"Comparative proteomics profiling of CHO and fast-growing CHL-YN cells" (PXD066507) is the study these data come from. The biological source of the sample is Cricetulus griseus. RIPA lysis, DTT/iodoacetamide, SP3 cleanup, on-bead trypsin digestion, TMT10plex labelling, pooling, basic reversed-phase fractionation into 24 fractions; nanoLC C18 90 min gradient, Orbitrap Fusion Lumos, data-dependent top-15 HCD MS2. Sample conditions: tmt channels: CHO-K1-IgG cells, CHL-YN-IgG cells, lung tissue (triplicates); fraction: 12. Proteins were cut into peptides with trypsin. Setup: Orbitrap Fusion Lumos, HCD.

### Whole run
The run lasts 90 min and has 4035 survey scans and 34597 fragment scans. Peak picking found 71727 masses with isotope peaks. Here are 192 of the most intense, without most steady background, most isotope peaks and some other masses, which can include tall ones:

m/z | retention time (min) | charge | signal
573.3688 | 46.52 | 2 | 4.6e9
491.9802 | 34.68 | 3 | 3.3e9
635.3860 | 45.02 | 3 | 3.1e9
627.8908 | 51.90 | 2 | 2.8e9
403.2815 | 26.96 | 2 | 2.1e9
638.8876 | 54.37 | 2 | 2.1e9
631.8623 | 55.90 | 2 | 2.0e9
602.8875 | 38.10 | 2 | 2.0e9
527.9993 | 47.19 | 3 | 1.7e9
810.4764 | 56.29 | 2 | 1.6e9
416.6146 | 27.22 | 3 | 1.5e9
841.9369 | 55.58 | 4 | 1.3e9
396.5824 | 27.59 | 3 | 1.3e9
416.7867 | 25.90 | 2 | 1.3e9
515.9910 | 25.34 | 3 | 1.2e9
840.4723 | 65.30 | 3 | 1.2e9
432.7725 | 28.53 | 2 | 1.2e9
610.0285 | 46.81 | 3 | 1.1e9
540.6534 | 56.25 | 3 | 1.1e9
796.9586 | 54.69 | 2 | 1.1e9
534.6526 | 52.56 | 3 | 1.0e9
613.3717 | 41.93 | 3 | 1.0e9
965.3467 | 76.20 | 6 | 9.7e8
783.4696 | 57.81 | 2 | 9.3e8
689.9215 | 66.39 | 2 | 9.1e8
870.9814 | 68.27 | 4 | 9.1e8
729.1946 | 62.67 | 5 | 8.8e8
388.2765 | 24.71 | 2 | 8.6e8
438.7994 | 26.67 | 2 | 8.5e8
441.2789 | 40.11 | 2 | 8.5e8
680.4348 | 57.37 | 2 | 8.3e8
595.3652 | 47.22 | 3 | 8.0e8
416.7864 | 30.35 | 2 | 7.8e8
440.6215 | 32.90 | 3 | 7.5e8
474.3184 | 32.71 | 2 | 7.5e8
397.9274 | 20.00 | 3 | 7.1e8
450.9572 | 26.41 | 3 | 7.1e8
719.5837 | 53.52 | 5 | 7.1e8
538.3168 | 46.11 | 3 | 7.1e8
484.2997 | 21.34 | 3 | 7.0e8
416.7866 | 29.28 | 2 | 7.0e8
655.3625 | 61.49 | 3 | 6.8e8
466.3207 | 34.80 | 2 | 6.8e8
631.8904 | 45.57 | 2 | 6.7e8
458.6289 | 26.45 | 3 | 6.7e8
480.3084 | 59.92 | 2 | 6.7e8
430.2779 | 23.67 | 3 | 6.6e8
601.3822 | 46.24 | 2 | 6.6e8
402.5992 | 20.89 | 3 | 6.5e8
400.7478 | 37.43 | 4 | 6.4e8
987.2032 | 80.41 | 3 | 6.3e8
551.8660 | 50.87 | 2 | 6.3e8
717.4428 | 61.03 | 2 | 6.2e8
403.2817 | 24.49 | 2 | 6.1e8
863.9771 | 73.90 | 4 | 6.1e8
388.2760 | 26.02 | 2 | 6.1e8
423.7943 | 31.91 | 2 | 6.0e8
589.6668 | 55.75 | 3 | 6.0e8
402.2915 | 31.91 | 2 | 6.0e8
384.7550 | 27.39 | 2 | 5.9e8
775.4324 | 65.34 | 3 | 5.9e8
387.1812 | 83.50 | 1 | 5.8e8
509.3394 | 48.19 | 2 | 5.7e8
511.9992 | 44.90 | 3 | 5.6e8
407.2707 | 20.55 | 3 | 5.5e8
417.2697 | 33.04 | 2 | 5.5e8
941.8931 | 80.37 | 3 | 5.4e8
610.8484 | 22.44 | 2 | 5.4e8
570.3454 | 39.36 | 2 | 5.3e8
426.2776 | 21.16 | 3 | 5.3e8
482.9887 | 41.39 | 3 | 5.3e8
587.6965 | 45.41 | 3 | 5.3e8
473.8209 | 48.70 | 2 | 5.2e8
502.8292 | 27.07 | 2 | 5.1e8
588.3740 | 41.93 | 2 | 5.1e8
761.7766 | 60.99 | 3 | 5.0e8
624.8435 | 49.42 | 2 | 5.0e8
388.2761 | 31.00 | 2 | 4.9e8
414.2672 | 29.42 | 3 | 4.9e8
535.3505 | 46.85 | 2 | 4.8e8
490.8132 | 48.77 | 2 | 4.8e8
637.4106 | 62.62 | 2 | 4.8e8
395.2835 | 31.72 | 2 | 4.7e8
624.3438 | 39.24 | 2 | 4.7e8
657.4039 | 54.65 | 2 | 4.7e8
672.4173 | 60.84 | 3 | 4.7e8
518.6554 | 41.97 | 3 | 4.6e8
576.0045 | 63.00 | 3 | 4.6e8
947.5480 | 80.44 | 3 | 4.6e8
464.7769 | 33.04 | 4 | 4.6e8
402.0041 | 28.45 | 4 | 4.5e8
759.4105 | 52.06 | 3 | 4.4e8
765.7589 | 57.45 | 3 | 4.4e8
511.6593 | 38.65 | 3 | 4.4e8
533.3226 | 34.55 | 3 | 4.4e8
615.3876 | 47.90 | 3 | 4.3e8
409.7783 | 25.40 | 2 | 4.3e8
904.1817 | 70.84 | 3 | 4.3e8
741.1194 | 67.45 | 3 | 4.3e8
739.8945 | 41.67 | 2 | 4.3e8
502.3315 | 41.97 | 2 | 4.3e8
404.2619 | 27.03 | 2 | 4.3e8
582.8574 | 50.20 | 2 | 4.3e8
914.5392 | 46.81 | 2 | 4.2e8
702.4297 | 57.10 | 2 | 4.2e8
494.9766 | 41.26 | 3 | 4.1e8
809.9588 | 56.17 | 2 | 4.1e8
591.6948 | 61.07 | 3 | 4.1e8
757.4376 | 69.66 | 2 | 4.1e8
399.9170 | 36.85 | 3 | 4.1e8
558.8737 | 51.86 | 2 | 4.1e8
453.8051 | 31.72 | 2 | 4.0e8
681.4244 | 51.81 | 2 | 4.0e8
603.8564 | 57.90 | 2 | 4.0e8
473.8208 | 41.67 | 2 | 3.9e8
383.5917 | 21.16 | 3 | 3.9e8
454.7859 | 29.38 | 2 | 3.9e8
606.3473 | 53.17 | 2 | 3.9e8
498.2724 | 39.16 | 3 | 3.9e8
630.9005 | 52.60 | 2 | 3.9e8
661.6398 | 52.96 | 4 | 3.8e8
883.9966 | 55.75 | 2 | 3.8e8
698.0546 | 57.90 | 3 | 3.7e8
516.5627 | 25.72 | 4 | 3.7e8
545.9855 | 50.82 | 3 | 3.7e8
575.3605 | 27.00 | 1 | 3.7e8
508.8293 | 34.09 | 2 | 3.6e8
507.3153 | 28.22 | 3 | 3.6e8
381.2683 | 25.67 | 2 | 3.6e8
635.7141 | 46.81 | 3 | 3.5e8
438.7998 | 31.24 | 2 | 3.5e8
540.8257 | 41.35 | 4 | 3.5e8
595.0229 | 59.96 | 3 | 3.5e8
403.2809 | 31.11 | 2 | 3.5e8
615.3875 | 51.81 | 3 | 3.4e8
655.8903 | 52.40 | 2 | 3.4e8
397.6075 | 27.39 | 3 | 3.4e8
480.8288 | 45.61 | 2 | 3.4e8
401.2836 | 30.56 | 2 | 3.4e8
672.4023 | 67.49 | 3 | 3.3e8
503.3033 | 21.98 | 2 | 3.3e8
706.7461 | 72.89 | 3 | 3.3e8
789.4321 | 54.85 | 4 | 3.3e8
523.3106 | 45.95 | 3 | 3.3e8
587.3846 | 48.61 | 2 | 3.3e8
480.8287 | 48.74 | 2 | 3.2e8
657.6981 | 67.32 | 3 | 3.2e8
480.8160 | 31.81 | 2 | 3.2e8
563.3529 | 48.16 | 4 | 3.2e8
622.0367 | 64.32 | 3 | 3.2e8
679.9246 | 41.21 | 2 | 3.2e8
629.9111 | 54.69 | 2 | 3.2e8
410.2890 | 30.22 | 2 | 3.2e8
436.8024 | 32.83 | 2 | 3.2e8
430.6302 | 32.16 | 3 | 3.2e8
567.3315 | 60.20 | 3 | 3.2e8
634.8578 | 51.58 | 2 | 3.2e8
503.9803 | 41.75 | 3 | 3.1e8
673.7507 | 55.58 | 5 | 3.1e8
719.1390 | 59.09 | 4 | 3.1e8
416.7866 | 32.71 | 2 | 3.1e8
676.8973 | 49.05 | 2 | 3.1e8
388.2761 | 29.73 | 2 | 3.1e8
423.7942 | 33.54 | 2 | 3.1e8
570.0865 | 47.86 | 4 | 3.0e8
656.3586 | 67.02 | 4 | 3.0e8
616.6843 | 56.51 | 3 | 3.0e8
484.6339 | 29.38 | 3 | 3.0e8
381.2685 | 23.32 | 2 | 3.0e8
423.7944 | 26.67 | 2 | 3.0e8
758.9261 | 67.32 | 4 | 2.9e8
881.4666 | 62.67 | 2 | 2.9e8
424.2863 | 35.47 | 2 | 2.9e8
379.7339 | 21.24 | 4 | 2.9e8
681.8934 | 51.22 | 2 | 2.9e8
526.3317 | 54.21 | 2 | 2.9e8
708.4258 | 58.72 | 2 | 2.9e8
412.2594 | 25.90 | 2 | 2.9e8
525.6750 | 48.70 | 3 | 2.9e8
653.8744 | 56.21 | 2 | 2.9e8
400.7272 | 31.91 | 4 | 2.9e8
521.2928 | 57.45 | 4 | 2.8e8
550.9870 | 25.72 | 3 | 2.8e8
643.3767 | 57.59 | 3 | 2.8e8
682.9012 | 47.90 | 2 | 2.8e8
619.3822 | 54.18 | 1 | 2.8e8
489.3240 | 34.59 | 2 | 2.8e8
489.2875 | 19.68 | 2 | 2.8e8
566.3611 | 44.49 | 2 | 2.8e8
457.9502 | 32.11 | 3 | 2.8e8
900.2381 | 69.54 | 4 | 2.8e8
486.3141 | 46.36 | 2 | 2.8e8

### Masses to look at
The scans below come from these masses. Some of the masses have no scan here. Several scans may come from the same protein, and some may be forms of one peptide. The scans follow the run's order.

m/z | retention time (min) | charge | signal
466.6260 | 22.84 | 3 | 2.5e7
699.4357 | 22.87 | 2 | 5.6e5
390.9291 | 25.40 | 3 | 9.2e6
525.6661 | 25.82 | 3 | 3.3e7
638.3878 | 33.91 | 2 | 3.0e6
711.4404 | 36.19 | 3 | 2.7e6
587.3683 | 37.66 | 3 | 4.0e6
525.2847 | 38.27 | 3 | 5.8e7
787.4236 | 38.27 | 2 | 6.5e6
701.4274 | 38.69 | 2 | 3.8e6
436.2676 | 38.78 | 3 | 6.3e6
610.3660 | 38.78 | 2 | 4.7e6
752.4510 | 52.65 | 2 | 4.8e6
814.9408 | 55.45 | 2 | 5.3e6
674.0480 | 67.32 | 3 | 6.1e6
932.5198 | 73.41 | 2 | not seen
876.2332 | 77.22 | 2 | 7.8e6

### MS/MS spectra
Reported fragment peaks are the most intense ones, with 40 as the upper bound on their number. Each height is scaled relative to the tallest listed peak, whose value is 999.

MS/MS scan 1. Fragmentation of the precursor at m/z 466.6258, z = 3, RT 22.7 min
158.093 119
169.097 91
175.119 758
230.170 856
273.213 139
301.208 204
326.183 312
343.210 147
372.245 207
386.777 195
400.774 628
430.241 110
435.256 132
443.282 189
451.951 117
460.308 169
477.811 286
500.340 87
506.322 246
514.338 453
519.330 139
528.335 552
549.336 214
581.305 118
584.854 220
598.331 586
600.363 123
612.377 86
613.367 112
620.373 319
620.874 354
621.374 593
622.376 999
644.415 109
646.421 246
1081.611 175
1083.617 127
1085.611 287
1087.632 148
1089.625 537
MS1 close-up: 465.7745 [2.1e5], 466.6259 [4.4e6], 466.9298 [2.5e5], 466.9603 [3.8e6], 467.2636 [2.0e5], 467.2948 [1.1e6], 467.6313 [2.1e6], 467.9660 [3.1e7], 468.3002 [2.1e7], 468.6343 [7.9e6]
Assignments:
230.17: cleaved tag
175.12: y1
400.77: b4^2+
598.33: y6
528.34: b7^2+
326.18: y3-17
477.81: b6^2+
549.34: y9^2+
372.25: b2
301.21: b1
443.28: b3
343.21: y3
519.33: b7-18^2+
273.21: a1
158.09: y1-17
581.31: y6-17
169.10: int. PA
500.34: int. AAK[TMT6plex]
612.38: b9^2+
Candidate sequences:
- [TMT6plex]-AAAK[TMT6plex]PGTPAR: 0.99

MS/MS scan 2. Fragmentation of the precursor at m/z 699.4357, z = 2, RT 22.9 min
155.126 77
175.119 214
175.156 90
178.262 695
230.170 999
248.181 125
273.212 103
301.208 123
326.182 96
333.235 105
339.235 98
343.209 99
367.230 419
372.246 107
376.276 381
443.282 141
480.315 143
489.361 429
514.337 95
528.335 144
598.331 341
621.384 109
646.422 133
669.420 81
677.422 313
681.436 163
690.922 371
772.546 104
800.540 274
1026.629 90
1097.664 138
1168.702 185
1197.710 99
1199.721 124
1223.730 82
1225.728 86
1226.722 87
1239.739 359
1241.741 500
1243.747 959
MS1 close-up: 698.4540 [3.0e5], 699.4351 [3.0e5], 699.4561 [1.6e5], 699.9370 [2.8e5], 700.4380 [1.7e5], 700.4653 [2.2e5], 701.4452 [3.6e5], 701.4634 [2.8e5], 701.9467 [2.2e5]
The same neutral mass as scan 1, in a different charge state and at about the same time. The peaks in common include that scan's b1, b2, b3, b7^2+, y1, y3 and y6.
Assignments:
230.17: cleaved tag
690.92: precursor-17^2+
598.33: y6
800.54: b4
175.12: y1
528.34: b7^2+
443.28: b3
1097.66: y9
301.21: b1
372.25: b2
772.55: a4
273.21: a1
343.21: y3
326.18: y3-17
1026.63: y8
Candidate sequences:
- [TMT6plex]-AAAK[TMT6plex]PGTPAR: 0.99

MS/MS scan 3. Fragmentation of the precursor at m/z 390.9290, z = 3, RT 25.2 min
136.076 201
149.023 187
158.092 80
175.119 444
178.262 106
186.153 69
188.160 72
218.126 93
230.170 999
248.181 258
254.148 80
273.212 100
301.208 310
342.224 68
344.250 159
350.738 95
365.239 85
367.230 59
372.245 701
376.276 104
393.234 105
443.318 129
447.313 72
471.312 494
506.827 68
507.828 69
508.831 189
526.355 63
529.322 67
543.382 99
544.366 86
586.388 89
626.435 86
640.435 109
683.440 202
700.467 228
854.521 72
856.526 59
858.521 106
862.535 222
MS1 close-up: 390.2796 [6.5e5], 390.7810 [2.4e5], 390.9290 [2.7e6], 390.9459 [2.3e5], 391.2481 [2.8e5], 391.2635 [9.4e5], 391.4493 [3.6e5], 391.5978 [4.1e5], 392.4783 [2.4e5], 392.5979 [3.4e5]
Assignments:
230.17: cleaved tag
372.25: b2
471.31: b3
175.12: y1
301.21: b1
700.47: y4
683.44: y4-17
344.25: a2
443.32: a3
273.21: a1
350.74: y4^2+
586.39: y3-17
158.09: y1-17
342.22: y4-17^2+
526.36: int. PAK[TMT6plex]
Candidate sequences:
- [TMT6plex]-AAVPAK[TMT6plex]R: 0.95

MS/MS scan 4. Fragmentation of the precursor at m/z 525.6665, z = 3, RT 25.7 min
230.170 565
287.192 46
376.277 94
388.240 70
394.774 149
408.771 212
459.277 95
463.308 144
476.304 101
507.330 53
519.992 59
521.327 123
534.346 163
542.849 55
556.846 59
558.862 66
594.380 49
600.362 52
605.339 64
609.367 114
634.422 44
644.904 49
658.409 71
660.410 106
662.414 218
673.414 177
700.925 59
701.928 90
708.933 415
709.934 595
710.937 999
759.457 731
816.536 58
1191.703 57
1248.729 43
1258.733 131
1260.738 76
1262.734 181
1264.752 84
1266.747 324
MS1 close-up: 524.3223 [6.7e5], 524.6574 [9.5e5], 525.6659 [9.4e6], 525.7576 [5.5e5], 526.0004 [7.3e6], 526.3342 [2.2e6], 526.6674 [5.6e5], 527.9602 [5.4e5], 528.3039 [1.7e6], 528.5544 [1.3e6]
Assignments:
759.46: y5
230.17: cleaved tag
408.77: b4^2+
534.35: y3
463.31: y2
521.33: b6^2+
459.28: b3
376.28: y1
388.24: b2
558.86: y6^2+
556.85: b7^2+
519.99: precursor-17^3+
816.54: b4
600.36: b8^2+
644.90: y8^2+
594.38: y7^2+
287.19: b1
Candidate sequences:
- [TMT6plex]-GTAK[TMT6plex]PQASK[TMT6plex]: 0.99

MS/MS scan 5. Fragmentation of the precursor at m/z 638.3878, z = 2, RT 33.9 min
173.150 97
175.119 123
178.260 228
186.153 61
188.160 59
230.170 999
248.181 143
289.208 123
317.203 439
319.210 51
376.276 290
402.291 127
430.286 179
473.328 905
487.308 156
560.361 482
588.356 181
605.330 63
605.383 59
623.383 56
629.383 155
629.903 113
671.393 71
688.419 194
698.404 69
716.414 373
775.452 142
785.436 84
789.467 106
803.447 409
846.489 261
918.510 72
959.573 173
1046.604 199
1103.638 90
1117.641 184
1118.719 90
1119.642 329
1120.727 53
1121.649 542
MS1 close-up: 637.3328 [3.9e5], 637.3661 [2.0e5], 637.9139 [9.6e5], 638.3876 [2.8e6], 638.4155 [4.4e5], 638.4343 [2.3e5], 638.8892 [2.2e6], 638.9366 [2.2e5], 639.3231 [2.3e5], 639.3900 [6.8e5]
Assignments:
230.17: cleaved tag
473.33: y2
560.36: y3
317.20: b1
803.45: b6
716.41: b5
376.28: y1
846.49: y6
688.42: y4
588.36: b4
430.29: b2
959.57: y7
487.31: b3
629.38: precursor-18^2+
775.45: a6
402.29: a2
289.21: a1
789.47: y5
785.44: b6-18
671.39: y4-17
698.40: b5-18
Candidate sequences:
- [TMT6plex]-SLGTQSPK[TMT6plex]: 0.99

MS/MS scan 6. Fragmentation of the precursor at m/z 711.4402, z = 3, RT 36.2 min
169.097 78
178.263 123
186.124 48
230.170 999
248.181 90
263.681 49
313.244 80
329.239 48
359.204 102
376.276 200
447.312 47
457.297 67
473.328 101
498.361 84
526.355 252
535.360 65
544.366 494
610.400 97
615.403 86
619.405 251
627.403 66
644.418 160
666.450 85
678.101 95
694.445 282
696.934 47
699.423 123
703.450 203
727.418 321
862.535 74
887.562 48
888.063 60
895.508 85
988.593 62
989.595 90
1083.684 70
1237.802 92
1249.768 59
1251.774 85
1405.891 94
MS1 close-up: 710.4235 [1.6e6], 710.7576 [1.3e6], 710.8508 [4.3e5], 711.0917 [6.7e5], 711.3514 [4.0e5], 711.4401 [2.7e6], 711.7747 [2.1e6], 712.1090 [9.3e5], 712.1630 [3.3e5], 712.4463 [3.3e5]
Assignments:
230.17: cleaved tag
544.37: y3
727.42: b4
694.45: int. PAPAK[TMT6plex]
526.36: y3-18
619.41: y8^2+
703.45: y10^2+
376.28: y1
699.42: a4
1405.89: y10
1237.80: y8
615.40: y4
895.51: b6
535.36: y6^2+
447.31: y2
Candidate sequences:
- [TMT6plex]-TPAK[Succinyl]PAPAK[TMT6plex]PAPAK[TMT6plex]: 0.85

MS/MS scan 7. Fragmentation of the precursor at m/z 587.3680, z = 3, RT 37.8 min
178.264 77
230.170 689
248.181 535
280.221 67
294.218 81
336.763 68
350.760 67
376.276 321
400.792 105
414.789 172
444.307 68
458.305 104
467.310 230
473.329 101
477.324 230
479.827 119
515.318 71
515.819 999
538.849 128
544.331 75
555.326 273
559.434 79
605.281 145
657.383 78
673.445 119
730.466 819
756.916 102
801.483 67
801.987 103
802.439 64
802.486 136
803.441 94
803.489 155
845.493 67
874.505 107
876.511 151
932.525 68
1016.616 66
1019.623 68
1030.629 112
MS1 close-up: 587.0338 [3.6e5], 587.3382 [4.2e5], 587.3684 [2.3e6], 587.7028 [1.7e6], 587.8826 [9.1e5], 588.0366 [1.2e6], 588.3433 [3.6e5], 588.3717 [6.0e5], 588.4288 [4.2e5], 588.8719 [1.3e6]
Assignments:
515.82: b5^2+
730.47: y5
230.17: cleaved tag
376.28: y1
477.32: y2
414.79: b3^2+
673.45: y4
1030.63: b5
458.31: b4^2+
294.22: b1^2+
559.43: a1
544.33: b6^2+
932.53: y7
350.76: b2^2+
845.49: y6
Candidate sequences:
- [TMT6plex]-K[TMT6plex]LQSN[Deamidated]GPVTK[TMT6plex]: 0.99

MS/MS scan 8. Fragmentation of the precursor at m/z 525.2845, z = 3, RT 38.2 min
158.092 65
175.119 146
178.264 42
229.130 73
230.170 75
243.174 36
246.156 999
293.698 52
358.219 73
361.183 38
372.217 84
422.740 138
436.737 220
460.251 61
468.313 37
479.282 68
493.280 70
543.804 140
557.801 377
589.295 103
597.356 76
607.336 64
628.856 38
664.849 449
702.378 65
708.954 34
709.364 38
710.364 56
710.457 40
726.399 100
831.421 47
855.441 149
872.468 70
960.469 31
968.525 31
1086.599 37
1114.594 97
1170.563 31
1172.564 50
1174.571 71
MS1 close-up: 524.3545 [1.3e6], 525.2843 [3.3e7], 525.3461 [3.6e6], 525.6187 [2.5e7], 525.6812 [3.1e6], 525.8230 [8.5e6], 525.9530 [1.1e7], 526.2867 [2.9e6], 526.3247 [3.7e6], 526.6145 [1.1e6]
Assignments:
246.16: y2
664.85: b9^2+
557.80: b7^2+
436.74: b5^2+
855.44: b5-17
175.12: y1
589.30: y5
726.40: b4-17
1114.59: b7
372.22: b4^2+
597.36: b3-17
230.17: cleaved tag
229.13: y2-17
872.47: b5
493.28: b6^2+
702.38: y6
158.09: y1-17
607.34: b8^2+
460.25: y4
831.42: y7
361.18: y3
1086.60: a7
468.31: b2-17
243.17: b2^2+
960.47: y8
968.53: b6-17
Candidate sequences:
- [TMT6plex]-VREEEIEVDAR: 0.99

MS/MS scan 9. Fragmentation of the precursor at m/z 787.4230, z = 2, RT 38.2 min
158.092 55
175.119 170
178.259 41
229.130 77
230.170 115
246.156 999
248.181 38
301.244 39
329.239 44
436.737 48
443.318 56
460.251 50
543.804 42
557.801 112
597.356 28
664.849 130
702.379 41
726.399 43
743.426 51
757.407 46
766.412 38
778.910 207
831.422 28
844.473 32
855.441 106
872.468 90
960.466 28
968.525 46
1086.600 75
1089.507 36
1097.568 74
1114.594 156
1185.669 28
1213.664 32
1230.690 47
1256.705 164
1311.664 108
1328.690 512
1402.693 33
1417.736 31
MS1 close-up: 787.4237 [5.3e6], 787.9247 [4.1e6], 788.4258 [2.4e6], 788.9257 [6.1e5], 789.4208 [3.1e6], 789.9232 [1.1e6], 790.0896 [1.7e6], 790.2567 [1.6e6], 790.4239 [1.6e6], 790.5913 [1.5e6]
Same neutral mass as scan 8, in a different charge state and at about the same time. Recurring here: scan 8's b7^2+, b9^2+, y1, y2, y4, y6, y7 and y8.
Assignments:
246.16: y2
1328.69: b9
778.91: precursor-17^2+
175.12: y1
1114.59: b7
664.85: b9^2+
230.17: cleaved tag
557.80: b7^2+
1311.66: b9-17
855.44: b5-17
872.47: b5
229.13: y2-17
1086.60: a7
1097.57: b7-17
158.09: y1-17
743.43: b4
460.25: y4
436.74: b5^2+
968.53: b6-17
329.24: b1
726.40: b4-17
702.38: y6
301.24: a1
1089.51: y9
1213.66: b8
844.47: a5
597.36: b3-17
960.47: y8
1185.67: a8
831.42: y7
Candidate sequences:
- [TMT6plex]-VREEEIEVDAR: 0.99

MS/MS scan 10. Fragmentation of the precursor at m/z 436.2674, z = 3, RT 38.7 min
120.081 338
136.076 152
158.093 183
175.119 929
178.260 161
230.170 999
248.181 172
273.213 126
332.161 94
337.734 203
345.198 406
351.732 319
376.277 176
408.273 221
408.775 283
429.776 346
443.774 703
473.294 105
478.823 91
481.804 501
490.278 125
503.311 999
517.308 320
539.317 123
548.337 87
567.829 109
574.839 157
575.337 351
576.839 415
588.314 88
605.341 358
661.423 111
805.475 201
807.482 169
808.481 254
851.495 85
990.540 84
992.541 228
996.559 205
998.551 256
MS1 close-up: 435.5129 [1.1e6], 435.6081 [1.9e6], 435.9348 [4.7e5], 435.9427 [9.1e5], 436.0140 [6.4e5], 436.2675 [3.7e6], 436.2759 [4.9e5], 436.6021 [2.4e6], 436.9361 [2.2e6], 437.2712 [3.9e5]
Assignments:
230.17: cleaved tag
175.12: y1
443.77: b4^2+
481.80: y6^2+
345.20: b1
605.34: y5
120.08: immonium F
517.31: b5^2+
351.73: b2^2+
158.09: y1-17
490.28: y4-18
473.29: y6-17^2+
332.16: int. PSF
588.31: y5-17
Candidate sequences:
- [TMT6plex]-DK[TMT6plex]PSFVR: 0.99

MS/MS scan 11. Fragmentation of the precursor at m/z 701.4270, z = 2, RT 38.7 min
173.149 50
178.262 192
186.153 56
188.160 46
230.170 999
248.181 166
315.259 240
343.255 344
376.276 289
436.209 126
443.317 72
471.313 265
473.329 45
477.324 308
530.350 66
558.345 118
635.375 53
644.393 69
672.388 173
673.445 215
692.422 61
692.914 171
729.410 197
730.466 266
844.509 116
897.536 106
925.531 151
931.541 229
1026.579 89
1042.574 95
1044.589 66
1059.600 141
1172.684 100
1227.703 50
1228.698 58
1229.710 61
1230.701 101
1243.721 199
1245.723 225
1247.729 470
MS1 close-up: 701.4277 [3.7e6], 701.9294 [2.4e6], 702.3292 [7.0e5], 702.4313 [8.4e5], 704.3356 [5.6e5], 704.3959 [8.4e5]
Compared with scan 7, the neutral mass is about 358.24 Da lighter. Shared peaks include that scan's y1, y2, y4 and y5. Moved by the same mass: scan 7's b5 to 672.39 (b4 here).
Assignments:
230.17: cleaved tag
343.26: b1
477.32: y2
376.28: y1
730.47: y5
471.31: b2
315.26: a1
931.54: y7
673.45: y4
729.41: b5
672.39: b4
692.91: precursor-17^2+
925.53: b7
1059.60: y8
558.35: b3
844.51: y6
897.54: a7
1042.57: y8-17
1026.58: b8
443.32: a2
644.39: a4
530.35: a3
692.42: precursor-18^2+
Candidate sequences:
- [TMT6plex]-LQSNGPVTK[TMT6plex]: 0.99

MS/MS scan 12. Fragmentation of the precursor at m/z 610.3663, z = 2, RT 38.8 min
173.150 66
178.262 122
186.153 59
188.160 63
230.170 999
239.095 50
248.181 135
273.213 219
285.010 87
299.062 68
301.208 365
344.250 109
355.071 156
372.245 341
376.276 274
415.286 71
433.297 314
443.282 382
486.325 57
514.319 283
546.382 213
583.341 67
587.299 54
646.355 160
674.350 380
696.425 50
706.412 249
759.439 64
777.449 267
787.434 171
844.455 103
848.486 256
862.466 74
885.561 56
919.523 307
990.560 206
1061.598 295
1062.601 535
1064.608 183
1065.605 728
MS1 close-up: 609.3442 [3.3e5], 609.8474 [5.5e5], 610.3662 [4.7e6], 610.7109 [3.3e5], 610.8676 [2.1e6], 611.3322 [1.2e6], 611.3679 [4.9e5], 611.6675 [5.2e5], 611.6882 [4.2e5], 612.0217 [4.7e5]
Assignments:
230.17: cleaved tag
443.28: b3
674.35: b5
301.21: b1
372.25: b2
433.30: y2
919.52: y7
514.32: b4
376.28: y1
777.45: y5
848.49: y6
706.41: y4
273.21: a1
546.38: y3
787.43: b6
646.36: a5
344.25: a2
844.46: b7
415.29: a3
759.44: a6
486.33: a4
Candidate sequences:
- [TMT6plex]-AAAAC[Carbamidomethyl]LGK[TMT6plex]: 0.99

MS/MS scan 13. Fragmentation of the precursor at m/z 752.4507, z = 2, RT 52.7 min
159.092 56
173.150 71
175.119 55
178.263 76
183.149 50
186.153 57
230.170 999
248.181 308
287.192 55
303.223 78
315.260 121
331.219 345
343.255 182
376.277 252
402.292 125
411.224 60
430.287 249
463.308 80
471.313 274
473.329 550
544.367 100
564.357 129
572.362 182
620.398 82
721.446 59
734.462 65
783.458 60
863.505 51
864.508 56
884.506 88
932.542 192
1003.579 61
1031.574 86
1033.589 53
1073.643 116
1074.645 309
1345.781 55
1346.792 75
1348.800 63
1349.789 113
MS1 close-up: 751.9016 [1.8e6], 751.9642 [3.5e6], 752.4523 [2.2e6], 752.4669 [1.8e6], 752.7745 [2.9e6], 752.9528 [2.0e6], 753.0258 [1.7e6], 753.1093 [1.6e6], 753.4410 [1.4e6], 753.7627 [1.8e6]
Assignments:
230.17: cleaved tag
473.33: y2
471.31: b2
376.28: y1
932.54: y6
572.36: b3
343.26: b1
315.26: a1
544.37: a3
884.51: b6
1031.57: b7
620.40: y3
1003.58: a7
783.46: b5
721.45: y4
1033.59: y7
Candidate sequences:
- [TMT6plex]-LQTPNTFPK[TMT6plex]: 0.99
Another precursor seems to contribute: [TMT6plex]-TVPIEAVTSK[TMT6plex] (2+), giving b2 430.29, y2 463.31, y3 564.36, y5 734.46, y6 863.51, y8 1073.64

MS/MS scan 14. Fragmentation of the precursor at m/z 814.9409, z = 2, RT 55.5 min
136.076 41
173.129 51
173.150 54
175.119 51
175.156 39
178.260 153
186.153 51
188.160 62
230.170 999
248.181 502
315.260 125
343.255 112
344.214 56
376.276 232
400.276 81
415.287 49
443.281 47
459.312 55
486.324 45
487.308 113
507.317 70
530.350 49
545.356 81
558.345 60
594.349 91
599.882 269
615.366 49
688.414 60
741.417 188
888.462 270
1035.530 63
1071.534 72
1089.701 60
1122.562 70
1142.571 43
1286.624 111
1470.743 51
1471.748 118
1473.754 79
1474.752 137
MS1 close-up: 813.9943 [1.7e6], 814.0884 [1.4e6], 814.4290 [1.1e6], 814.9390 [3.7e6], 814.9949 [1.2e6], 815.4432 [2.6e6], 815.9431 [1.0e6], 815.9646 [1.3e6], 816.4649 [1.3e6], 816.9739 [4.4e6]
Assignments:
230.17: cleaved tag
888.46: b8
376.28: y1
741.42: y4
315.26: a1
487.31: b3
343.26: b1
1286.62: y11
594.35: y3
400.28: b2
1071.53: y8
507.32: y2
1122.56: b10
1035.53: b9
558.35: b4
459.31: a3
530.35: a4
615.37: b5
1142.57: y9
Candidate sequences:
- [TMT6plex]-LGSAGGTDFSMK[TMT6plex]: 0.99

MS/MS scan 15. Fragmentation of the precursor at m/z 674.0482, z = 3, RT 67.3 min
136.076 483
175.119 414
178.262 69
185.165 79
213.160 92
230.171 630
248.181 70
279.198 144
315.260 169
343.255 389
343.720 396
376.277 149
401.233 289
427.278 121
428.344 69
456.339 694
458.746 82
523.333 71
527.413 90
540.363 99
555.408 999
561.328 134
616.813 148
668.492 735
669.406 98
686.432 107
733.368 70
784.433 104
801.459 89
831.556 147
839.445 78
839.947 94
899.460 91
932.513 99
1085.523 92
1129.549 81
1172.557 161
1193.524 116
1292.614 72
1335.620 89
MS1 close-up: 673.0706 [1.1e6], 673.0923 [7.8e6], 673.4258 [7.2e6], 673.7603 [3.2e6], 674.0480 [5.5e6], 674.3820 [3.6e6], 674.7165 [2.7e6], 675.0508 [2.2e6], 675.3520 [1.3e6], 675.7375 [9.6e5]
Assignments:
555.41: b3
668.49: b4
456.34: b2
230.17: cleaved tag
136.08: immonium Y
175.12: y1
343.72: y5^2+
343.26: b1
401.23: y6^2+
315.26: a1
1172.56: y10-17
831.56: b5
279.20: y4^2+
427.28: y3-17
686.43: y5
784.43: y6-17
540.36: y4-17
669.41: y5-17
839.95: y14^2+ isotope
213.16: int. LV
1085.52: y9-17
899.46: y7-17
527.41: a3
1335.62: y11-17
801.46: y6
458.75: y7^2+
185.17: int. LV-28
839.45: y14^2+
733.37: y12^2+
428.34: a2
Candidate sequences:
- [TMT6plex]-LLVLYSGEDDELLRR: 0.99

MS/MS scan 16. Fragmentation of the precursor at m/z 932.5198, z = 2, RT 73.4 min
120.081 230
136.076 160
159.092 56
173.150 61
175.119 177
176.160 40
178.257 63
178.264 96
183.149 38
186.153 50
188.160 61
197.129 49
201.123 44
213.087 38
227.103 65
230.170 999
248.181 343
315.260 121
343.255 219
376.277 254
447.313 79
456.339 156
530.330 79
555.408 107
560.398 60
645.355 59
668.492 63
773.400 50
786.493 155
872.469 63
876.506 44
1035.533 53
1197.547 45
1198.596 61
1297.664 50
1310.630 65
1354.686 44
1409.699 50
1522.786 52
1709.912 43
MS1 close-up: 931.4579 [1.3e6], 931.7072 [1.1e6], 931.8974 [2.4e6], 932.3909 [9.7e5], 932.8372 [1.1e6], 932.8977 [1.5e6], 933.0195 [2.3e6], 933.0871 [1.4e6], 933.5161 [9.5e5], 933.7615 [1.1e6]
Compared with scan 15, this peptide measures about 156.10 Da lighter. Recurring here: that scan's b1, b2, b3, b4 and y1. Shifted by that mass: scan 15's y5 to 530.33 (y4 here), y6 to 645.36 (y5 here).
Assignments:
230.17: cleaved tag
343.26: b1
175.12: y1
136.08: immonium Y
456.34: b2
315.26: a1
555.41: b3
530.33: y4
668.49: b4
645.36: y5
Candidate sequences:
- [TMT6plex]-LLVLYSGEDDELLR: 0.99

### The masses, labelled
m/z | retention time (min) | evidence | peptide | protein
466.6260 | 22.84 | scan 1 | [TMT6plex]-AAAK[TMT6plex]PGTPAR | Nolc1
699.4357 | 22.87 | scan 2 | [TMT6plex]-AAAK[TMT6plex]PGTPAR | Nolc1
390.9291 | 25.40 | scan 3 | [TMT6plex]-AAVPAK[TMT6plex]R | Nolc1
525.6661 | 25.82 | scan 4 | [TMT6plex]-GTAK[TMT6plex]PQASK[TMT6plex] | Nolc1
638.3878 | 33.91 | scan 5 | [TMT6plex]-SLGTQSPK[TMT6plex] | Nolc1
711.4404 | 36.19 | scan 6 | [TMT6plex]-TPAK[Succinyl]PAPAK[TMT6plex]PAPAK[TMT6plex] | Nolc1
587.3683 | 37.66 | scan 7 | [TMT6plex]-K[TMT6plex]LQSN[Deamidated]GPVTK[TMT6plex] | Nolc1
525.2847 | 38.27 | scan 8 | [TMT6plex]-VREEEIEVDAR | Nolc1
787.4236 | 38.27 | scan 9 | [TMT6plex]-VREEEIEVDAR | Nolc1
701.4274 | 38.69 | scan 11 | [TMT6plex]-LQSNGPVTK[TMT6plex] | Nolc1
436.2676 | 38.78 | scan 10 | [TMT6plex]-DK[TMT6plex]PSFVR | Unc45a
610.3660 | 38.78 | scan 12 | [TMT6plex]-AAAAC[Carbamidomethyl]LGK[TMT6plex] | Unc45a
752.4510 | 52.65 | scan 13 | [TMT6plex]-LQTPNTFPK[TMT6plex] | Nolc1
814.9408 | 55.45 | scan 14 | [TMT6plex]-LGSAGGTDFSMK[TMT6plex] | Unc45a
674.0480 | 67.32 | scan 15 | [TMT6plex]-LLVLYSGEDDELLRR | Unc45a
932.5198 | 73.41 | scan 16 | [TMT6plex]-LLVLYSGEDDELLR | Unc45a
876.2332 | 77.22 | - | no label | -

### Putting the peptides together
- Scans 1, 2, 3, 4, 5, 6, 7, 8, 9, 11 and 13: 9 peptides of Nucleolar and coiled-body phosphoprotein 1 isoform X1 (Nolc1, G3HXV5). These scans cover residues 67-76, 106-112, 202-211, 311-318, 357-370, 542-550, 605-613 and 628-638 of its 699 residues.
- Scans 10, 12, 14, 15 and 16: 5 peptides of Protein unc-45 homolog A (Unc45a, A0A9J7FQL1). These scans cover residues 547-558, 669-675, 864-878 and 965-972 of its 986 residues.